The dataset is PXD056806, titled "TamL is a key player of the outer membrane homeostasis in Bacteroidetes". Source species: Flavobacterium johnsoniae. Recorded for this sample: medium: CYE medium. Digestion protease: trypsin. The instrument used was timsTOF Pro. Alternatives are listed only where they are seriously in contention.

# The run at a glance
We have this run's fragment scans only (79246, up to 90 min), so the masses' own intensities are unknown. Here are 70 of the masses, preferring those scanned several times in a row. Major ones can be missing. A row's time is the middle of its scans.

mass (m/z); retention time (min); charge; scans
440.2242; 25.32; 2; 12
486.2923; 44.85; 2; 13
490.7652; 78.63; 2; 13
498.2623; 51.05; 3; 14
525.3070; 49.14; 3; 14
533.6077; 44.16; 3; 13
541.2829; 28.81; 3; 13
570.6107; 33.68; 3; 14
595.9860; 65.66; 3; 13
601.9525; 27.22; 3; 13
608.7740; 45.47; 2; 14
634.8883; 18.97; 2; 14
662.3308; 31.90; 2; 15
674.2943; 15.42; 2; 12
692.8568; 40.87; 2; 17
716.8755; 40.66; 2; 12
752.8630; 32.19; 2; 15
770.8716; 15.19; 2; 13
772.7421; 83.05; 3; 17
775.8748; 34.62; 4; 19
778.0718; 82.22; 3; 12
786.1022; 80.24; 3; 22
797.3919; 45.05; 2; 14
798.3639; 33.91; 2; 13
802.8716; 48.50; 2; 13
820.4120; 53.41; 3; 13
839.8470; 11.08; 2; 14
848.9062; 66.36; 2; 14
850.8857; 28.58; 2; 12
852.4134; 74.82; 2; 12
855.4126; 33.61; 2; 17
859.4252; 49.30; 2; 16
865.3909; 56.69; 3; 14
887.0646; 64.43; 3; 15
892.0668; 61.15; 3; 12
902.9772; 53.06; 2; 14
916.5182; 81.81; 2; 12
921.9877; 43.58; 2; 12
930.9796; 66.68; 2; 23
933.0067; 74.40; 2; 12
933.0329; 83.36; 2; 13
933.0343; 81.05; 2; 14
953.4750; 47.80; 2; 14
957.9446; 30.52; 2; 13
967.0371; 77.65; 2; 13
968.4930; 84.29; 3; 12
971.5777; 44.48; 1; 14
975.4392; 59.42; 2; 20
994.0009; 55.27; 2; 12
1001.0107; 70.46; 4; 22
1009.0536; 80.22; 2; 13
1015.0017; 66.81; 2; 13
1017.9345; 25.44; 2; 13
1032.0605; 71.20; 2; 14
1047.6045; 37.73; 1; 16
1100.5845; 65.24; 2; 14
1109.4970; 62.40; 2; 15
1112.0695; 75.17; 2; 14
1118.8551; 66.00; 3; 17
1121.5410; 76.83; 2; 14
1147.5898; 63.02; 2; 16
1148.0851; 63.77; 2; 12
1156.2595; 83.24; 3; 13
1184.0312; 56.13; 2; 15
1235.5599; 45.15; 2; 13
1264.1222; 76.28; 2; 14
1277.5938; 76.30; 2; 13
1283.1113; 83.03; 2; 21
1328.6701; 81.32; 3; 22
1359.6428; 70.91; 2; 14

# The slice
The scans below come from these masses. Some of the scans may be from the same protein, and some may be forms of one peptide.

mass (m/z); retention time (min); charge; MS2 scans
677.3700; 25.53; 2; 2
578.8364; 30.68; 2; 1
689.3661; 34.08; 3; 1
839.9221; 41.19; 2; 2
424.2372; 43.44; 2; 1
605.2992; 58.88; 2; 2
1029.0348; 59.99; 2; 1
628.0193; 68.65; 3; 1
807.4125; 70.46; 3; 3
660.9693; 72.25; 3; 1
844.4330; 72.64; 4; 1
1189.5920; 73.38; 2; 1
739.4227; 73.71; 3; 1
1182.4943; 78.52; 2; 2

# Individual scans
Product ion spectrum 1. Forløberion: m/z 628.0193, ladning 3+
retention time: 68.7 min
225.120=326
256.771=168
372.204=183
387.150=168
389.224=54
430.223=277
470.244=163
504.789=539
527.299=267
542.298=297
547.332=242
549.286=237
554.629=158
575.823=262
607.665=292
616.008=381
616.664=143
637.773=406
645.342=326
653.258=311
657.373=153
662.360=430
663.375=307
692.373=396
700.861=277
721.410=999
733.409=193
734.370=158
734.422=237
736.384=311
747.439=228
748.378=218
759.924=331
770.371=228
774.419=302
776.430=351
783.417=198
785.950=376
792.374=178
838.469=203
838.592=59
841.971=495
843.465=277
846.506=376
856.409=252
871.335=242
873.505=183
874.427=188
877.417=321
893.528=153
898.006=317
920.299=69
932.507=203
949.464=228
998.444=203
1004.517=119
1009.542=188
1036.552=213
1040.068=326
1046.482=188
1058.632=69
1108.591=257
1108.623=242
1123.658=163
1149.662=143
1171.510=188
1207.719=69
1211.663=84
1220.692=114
Match: AQLQPHVVYLALSSEVK
Assignment confidence: firm, 99%
Source protein: DUF2797 domain-containing protein (SAMN05444388_101198, A0A1M6RII5)
Fragment ions: {"y5": 549.29, "y6": 662.36, "y7": 733.41, "y8": 846.51, "y9": 1009.54, "y10": 1108.62, "y13^2+": 721.41, "y15^2+": 841.97, "b7": 774.42, "b8": 873.51, "b9": 1036.55, "b10": 1149.66, "b11": 1220.69, "y6-NH3": 645.34, "y14-H2O^2+": 776.43}

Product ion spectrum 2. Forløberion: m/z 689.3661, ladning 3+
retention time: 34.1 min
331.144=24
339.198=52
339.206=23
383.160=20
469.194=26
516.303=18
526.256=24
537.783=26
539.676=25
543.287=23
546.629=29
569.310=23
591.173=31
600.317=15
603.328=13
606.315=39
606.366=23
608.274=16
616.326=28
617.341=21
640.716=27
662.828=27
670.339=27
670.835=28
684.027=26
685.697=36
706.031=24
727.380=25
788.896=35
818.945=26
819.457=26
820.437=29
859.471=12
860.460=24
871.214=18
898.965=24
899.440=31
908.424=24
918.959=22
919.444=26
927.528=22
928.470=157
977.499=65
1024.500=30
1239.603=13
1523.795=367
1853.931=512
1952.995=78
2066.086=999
Match: IVGC[Carbamidomethyl]IAIQHQSKDEAQLR
Assignment confidence: firm, 99%
Source protein: GCN5-related N-acetyltransferase (Fjoh_2015, A5FIB9)
Fragment ions: {"y7": 859.47, "y9^2+": 537.78, "y10^2+": 606.32, "y11^2+": 670.34, "y13": 1523.80, "y14^2+": 818.95, "y15^2+": 898.97, "y16": 1853.93, "y17": 1953.00, "b5": 543.29, "y8-H2O": 928.47, "y16-NH3^2+": 918.96, "p": 2066.09, "int(GC[Carbamidomethyl]I)": 331.14, "y11^2+ isotope": 670.84}

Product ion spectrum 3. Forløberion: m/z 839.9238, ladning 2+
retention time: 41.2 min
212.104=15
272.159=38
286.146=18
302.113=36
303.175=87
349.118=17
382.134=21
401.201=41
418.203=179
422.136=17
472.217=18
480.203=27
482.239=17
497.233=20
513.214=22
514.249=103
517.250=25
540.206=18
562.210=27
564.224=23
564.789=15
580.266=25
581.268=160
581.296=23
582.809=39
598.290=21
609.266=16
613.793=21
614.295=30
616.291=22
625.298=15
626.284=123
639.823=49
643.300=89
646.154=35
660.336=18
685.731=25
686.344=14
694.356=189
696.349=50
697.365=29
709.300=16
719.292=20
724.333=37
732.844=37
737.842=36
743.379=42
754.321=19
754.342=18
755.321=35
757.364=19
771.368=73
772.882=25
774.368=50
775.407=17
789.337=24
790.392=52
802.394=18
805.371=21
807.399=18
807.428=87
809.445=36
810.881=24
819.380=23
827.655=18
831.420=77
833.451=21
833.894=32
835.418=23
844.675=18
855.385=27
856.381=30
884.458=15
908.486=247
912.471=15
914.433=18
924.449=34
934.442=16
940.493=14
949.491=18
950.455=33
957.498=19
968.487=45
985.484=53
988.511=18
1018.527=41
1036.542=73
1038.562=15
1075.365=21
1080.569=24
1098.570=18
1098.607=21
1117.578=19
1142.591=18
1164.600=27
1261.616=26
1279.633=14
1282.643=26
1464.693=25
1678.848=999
Match: TLGENQQTIIYDQR
Assignment confidence: firm, 99%
Source protein: Peptidase family S33 (Fjoh_0689, A5FM48)
Fragment ions: {"y2": 303.18, "y3": 418.20, "y4": 581.27, "y5": 694.36, "y6": 807.43, "y7": 908.49, "y8": 1036.54, "y9": 1164.60, "y9^2+": 582.81, "y10^2+": 639.82, "y12": 1464.69, "y12^2+": 732.84, "b3": 272.16, "b4": 401.20, "b6": 643.30, "b7": 771.37, "b9": 985.48, "b10": 1098.57, "y2-NH3": 286.15, "y8-H2O": 1018.53, "y10-NH3": 1261.62, "y12-NH3^2+": 724.33, "b5-H2O": 497.23, "b6-H2O": 625.30, "b6-NH3": 626.28, "b7-NH3": 754.34, "b8-NH3": 855.39, "b9-NH3": 968.49, "b10-H2O": 1080.57, "a9": 957.50, "p-NH3^2+": 831.42}

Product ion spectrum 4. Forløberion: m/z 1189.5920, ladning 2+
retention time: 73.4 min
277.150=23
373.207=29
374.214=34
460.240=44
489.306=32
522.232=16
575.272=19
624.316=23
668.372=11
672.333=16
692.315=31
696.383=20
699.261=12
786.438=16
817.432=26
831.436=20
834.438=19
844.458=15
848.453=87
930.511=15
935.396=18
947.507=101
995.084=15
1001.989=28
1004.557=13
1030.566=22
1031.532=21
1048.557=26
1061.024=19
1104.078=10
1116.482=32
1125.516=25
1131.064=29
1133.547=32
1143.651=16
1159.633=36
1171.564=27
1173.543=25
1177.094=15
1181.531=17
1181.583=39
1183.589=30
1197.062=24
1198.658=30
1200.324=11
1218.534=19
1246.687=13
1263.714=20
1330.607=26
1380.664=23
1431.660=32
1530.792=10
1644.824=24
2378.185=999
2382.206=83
Match: LYVTGSNLVTLTDYQSYSPEK
Assignment confidence: good, 90%
Source protein: SusC-like TonB-dependent receptor (Fjoh_2077, A5FI67)
Fragment ions: {"y3": 373.21, "y4": 460.24, "y9": 1116.48, "y11": 1330.61, "y12": 1431.66, "y18^2+": 1001.99, "b2": 277.15, "b8": 848.45, "b9": 947.51, "b10": 1048.56, "y6-H2O": 692.32, "b8-NH3": 831.44, "b9-NH3": 930.51, "b10-H2O": 1030.57, "b10-NH3": 1031.53, "b11-H2O": 1143.65, "p": 2378.19}

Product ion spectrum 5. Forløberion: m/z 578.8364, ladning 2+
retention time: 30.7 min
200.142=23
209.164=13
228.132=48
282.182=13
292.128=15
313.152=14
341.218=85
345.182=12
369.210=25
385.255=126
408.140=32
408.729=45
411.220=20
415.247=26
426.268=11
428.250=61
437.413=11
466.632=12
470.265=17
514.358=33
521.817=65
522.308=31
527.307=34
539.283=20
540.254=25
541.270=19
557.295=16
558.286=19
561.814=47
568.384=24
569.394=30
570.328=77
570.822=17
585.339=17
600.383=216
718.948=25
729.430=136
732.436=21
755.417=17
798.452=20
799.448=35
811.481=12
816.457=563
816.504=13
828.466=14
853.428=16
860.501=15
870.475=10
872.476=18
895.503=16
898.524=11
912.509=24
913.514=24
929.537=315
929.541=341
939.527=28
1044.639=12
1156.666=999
Match: NLLSESKPLR
Assignment confidence: firm, 99%
Source protein: GCN5-related N-acetyltransferase (Fjoh_2015, A5FIB9)
Fragment ions: {"y3": 385.26, "y5": 600.38, "y6": 729.43, "y7": 816.46, "y7^2+": 408.73, "y8": 929.54, "y9^2+": 521.82, "b2": 228.13, "b3": 341.22, "b4": 428.25, "b5": 557.30, "y7-H2O": 798.45, "y8-NH3": 912.51, "b4-NH3": 411.22, "b5-H2O": 539.28, "a2": 200.14, "p-NH3^2+": 570.33, "p": 1156.67, "int(SKPL)": 426.27, "y8-NH3 isotope": 913.51}

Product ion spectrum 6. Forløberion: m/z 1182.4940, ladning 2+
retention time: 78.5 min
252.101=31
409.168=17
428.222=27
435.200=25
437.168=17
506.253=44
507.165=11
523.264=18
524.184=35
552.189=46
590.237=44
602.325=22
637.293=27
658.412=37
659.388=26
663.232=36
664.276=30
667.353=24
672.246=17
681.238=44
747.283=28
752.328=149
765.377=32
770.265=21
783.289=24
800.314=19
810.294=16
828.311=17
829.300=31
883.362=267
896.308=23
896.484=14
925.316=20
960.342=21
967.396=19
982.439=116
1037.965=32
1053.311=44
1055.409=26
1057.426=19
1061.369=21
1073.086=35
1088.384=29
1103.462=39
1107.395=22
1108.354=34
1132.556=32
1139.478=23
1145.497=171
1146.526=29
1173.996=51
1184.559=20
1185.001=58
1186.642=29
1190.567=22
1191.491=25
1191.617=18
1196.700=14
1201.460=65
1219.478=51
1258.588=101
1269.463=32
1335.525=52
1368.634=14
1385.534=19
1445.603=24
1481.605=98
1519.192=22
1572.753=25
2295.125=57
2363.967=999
Match: SSDFDEFDYIYVMDNSNFR
Assignment confidence: firm, 99%
Source protein: protein-tyrosine-phosphatase (SAMN05444388_102644, A0A1M5JQ02)
Fragment ions: {"y4": 523.26, "y5": 637.29, "y6": 752.33, "y7": 883.36, "y8": 982.44, "y9": 1145.50, "y10": 1258.59, "y16^2+": 1037.97, "b4": 437.17, "b5": 552.19, "b6": 681.24, "b7": 828.31, "b10": 1219.48, "b12": 1481.61, "b6-H2O": 663.23, "b7-H2O": 810.29, "b8-H2O": 925.32, "b9-H2O": 1088.38, "b10-H2O": 1201.46, "a7": 800.31, "p-NH3^2+": 1174.00, "p": 2363.97}

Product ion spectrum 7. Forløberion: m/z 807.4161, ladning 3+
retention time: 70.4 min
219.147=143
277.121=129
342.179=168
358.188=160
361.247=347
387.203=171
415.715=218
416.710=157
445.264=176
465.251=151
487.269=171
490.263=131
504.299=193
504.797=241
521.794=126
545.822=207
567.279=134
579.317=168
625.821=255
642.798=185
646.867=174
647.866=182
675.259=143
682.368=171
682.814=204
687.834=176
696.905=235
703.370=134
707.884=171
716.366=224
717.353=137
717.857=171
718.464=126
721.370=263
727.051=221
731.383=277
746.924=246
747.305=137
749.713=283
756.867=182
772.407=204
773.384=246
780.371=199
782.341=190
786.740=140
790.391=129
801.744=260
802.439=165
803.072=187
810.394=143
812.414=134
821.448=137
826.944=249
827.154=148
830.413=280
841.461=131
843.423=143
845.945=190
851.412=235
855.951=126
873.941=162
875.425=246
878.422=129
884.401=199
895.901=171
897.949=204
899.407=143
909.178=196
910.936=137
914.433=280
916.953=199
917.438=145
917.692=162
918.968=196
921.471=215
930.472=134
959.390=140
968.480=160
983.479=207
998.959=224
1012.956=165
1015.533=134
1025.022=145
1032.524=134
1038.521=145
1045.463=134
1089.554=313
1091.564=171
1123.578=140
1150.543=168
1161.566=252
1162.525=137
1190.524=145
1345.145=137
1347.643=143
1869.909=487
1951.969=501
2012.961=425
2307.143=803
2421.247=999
Match: IENLNFFEKENLVNSMHTIK
Assignment confidence: firm, 99%
Source protein: GCN5-related N-acetyltransferase (Fjoh_2015, A5FIB9)
Fragment ions: {"y3": 361.25, "y6": 716.37, "y7": 830.41, "y7^2+": 415.72, "y8^2+": 465.25, "y9^2+": 521.79, "y15^2+": 918.97, "y17^2+": 1032.52, "y18^2+": 1089.55, "y19": 2307.14, "b6": 731.38, "y7-H2O": 812.41, "b5-NH3": 567.28, "p-NH3^3+": 801.74}

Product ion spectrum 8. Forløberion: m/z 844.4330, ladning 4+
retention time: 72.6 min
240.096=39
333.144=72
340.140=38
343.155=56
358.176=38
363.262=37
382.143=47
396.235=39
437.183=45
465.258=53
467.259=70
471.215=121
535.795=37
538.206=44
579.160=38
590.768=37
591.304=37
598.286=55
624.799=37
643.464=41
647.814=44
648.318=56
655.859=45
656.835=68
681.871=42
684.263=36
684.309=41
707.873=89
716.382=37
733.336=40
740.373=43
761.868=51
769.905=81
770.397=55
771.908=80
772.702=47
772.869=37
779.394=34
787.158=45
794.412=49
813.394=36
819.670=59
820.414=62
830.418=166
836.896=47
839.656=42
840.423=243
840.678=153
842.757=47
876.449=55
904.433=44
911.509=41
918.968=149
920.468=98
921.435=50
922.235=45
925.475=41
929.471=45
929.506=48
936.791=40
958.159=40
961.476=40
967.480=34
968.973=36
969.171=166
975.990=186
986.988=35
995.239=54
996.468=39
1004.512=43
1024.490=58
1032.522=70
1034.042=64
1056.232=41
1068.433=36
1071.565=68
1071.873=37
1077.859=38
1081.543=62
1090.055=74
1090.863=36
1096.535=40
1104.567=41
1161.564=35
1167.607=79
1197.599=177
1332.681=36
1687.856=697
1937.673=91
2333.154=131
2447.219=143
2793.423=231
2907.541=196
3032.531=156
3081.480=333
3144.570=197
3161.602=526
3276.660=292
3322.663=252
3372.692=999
Relative to scan 7, this peptide measures about 954.48 Da heavier. Recurring here: scan 7's y6, y7, y15^2+ and y17^2+.
Match: VNEQIENKIENLNFFEKENLVNSMHTIK
Assignment confidence: good, 90%
Source protein: GCN5-related N-acetyltransferase (Fjoh_2015, A5FIB9)
Fragment ions: {"y6": 716.38, "y7": 830.42, "y8": 929.47, "y13^2+": 771.91, "y15^2+": 918.97, "y16^2+": 975.99, "y17^2+": 1032.52, "y25": 3032.53, "y26": 3161.60, "b3": 343.16, "b4": 471.22, "b10": 1197.60, "b13^2+": 769.91, "b18^3+": 740.37, "b19": 2333.15, "y7-NH3": 813.39, "y16-NH3^2+": 967.48, "y26-NH3": 3144.57, "b11-NH3^2+": 647.81, "p^2+": 1687.86, "b11-NH3^2+ isotope": 648.32}

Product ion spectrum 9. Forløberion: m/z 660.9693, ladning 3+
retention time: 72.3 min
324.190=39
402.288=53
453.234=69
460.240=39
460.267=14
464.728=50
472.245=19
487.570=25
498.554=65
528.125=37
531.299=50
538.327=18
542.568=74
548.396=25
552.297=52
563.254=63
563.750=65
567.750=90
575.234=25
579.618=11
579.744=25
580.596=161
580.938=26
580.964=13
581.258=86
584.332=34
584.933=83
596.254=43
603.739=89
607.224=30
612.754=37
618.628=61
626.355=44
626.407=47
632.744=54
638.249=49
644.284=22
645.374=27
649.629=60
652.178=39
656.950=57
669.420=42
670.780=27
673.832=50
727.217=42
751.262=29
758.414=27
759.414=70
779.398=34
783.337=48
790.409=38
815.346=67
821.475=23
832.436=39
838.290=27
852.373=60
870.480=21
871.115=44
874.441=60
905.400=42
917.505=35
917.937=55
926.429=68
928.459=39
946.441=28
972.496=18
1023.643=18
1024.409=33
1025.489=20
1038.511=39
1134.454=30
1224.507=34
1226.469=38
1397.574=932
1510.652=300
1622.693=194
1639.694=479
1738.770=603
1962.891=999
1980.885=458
Match: no reliable match

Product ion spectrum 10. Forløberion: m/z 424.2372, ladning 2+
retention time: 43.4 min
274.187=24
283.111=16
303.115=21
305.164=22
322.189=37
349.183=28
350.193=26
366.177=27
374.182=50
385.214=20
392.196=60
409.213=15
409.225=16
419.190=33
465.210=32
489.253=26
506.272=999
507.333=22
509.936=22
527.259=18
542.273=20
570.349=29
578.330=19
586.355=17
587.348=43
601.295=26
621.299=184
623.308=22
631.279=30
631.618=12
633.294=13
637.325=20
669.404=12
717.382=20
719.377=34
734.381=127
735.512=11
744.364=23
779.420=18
Match: LLDPSFR
Assignment confidence: firm, 99%
Source protein: GCN5-related N-acetyltransferase (Fjoh_2015, A5FIB9)
Fragment ions: {"y2": 322.19, "y3": 409.23, "y4": 506.27, "y5": 621.30, "y6": 734.38, "y2-NH3": 305.16, "y3-NH3": 392.20, "y4-NH3": 489.25}

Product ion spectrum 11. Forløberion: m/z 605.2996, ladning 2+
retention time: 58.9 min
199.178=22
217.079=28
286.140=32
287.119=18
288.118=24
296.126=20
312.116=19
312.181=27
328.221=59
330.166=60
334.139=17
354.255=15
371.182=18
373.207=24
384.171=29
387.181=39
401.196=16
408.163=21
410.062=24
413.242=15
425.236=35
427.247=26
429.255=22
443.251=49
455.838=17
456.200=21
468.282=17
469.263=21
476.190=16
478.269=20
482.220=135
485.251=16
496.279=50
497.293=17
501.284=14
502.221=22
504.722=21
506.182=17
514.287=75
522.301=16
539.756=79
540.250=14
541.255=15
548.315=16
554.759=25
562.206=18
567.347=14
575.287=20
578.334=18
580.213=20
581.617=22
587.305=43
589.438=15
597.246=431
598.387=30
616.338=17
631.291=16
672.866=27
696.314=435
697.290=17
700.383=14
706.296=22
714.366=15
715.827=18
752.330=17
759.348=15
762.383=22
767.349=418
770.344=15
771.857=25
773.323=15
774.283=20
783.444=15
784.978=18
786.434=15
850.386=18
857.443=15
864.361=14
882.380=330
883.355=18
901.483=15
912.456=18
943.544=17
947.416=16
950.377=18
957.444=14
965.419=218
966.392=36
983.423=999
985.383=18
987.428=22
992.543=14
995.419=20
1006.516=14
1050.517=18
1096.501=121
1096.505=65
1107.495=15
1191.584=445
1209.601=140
Match: LLTDAVDFC[Carbamidomethyl]R
Assignment confidence: firm, 99%
Source protein: GCN5-related N-acetyltransferase (Fjoh_2015, A5FIB9)
Fragment ions: {"y3": 482.22, "y4": 597.25, "y5": 696.31, "y6": 767.35, "y7": 882.38, "y8": 983.42, "y9": 1096.51, "b3": 328.22, "b4": 443.25, "b5": 514.29, "y4-NH3": 580.21, "y7-H2O": 864.36, "y8-H2O": 965.42, "y8-NH3": 966.39, "y9-H2O^2+": 539.76, "y9-NH3^2+": 540.25, "b4-H2O": 425.24, "b5-H2O": 496.28, "b8-H2O": 857.44, "a2": 199.18, "p": 1209.60, "int(DAV)": 286.14, "int(TDA)": 288.12, "int(LTD)": 330.17}

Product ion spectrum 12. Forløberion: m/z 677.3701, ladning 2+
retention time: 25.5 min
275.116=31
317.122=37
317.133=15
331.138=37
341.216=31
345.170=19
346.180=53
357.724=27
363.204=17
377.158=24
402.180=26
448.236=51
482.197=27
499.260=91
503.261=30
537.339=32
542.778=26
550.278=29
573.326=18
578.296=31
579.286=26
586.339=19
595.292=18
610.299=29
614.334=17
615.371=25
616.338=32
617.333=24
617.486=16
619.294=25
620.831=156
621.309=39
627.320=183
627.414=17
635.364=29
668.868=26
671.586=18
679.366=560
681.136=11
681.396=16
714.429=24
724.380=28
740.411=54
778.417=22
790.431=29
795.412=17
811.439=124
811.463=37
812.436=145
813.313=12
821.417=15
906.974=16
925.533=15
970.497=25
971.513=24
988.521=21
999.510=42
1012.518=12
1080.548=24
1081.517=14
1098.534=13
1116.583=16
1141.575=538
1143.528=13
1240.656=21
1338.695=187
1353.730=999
Against scan 2, the neutral mass is about 712.35 Da lighter. Moved by the same mass, divided by the ion's charge: scan 2's y13 to 811.44 (y7 here), y15^2+ to 542.78 (y9^2+ here), y16 to 1141.58 (y10 here), y17 to 1240.66 (y11 here).
Match: IVGC[Carbamidomethyl]IAIQHQSK
Assignment confidence: firm, 99%
Source protein: GCN5-related N-acetyltransferase (Fjoh_2015, A5FIB9)
Fragment ions: {"y4": 499.26, "y5": 627.32, "y6": 740.41, "y7": 811.44, "y9^2+": 542.78, "y10": 1141.58, "y11": 1240.66, "y11^2+": 620.83, "b6": 614.33, "y3-NH3": 345.17, "y5-NH3": 610.30, "a6": 586.34, "p-NH3^2+": 668.87, "p": 1353.73, "int(GC[Carbamidomethyl]IA)": 402.18}

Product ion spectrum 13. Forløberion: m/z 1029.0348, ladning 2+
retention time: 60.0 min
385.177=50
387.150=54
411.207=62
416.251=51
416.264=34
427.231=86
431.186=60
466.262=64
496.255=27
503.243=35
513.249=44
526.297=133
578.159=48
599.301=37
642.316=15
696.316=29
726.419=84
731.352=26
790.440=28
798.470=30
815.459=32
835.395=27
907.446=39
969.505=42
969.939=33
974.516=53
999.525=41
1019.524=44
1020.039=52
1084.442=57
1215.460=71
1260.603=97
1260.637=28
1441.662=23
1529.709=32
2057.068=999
Match: AAGVQVSLADGGPGSSSSIQIR
Assignment confidence: good, 90%
Source protein: SusC-like TonB-dependent receptor (Fjoh_2077, A5FI67)
Fragment ions: {"y3": 416.26, "y7": 790.44, "y13": 1260.60, "b5": 427.23, "b6": 526.30, "b8": 726.42, "b11": 969.51, "p-H2O^2+": 1020.04, "p": 2057.07}

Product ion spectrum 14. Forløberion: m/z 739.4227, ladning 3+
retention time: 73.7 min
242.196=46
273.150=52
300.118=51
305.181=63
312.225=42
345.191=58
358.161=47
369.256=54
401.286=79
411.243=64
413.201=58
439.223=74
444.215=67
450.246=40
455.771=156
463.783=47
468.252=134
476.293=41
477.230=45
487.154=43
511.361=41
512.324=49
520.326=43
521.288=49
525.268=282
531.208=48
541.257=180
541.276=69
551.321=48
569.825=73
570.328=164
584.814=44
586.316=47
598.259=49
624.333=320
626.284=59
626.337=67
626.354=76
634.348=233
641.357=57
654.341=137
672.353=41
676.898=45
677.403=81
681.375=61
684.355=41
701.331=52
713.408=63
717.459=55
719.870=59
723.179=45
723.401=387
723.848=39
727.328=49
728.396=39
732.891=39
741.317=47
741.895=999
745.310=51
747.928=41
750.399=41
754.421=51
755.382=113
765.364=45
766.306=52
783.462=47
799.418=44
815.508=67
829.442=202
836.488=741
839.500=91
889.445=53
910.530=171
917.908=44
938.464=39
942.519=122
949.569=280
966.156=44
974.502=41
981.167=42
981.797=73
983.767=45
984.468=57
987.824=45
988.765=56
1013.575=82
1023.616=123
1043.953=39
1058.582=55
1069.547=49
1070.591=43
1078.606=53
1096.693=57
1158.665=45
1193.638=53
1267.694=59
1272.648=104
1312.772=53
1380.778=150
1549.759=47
Match: VVLKPSSQALDEIIVVGYGTK
Assignment confidence: firm, 99%
Source protein: SusC-like TonB-dependent receptor (Fjoh_2077, A5FI67)
Fragment ions: {"y3": 305.18, "y4": 468.25, "y5": 525.27, "y6": 624.33, "y7": 723.40, "y8": 836.49, "y9": 949.57, "y10": 1078.61, "y11": 1193.64, "b3": 312.23, "b8": 839.50, "b9": 910.53, "b9^2+": 455.77, "b10": 1023.62, "b11^2+": 569.83, "b12": 1267.69, "b12^2+": 634.35, "b13": 1380.78, "b8-H2O^2+": 411.24, "int(LDE)": 358.16}

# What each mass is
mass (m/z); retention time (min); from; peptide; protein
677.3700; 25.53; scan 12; IVGC[Carbamidomethyl]IAIQHQSK; GCN5-related N-acetyltransferase (A5FIB9)
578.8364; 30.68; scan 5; NLLSESKPLR; GCN5-related N-acetyltransferase (A5FIB9)
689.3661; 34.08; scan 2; IVGC[Carbamidomethyl]IAIQHQSKDEAQLR; GCN5-related N-acetyltransferase (A5FIB9)
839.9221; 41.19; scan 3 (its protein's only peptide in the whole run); TLGENQQTIIYDQR; Peptidase family S33 (A5FM48) (rests on one peptide)
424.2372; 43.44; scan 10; LLDPSFR; GCN5-related N-acetyltransferase (A5FIB9)
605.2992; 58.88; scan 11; LLTDAVDFC[Carbamidomethyl]R; GCN5-related N-acetyltransferase (A5FIB9)
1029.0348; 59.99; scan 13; AAGVQVSLADGGPGSSSSIQIR; SusC-like TonB-dependent receptor (A5FI67)
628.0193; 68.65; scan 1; AQLQPHVVYLALSSEVK; DUF2797 domain-containing protein (A0A1M6RII5)
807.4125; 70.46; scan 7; IENLNFFEKENLVNSMHTIK; GCN5-related N-acetyltransferase (A5FIB9)
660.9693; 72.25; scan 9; no label; -
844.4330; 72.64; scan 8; VNEQIENKIENLNFFEKENLVNSMHTIK; GCN5-related N-acetyltransferase (A5FIB9)
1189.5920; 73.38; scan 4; LYVTGSNLVTLTDYQSYSPEK; SusC-like TonB-dependent receptor (A5FI67)
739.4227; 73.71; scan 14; VVLKPSSQALDEIIVVGYGTK; SusC-like TonB-dependent receptor (A5FI67)
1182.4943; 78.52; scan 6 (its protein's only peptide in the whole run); SSDFDEFDYIYVMDNSNFR; protein-tyrosine-phosphatase (A0A1M5JQ02) (rests on one peptide)

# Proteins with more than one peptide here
- Scans 2, 5, 7, 8, 10, 11 and 12: 7 peptides of GCN5-related N-acetyltransferase (Fjoh_2015, A5FIB9). These scans cover residues 108-145, 211-228, 231-237 and 245-254 of its 306 residues.
- Scans 4, 13 and 14: 3 peptides of SusC-like TonB-dependent receptor (Fjoh_2077, A5FI67). These scans cover residues 105-125, 158-179 and 969-989 of its 1008 residues.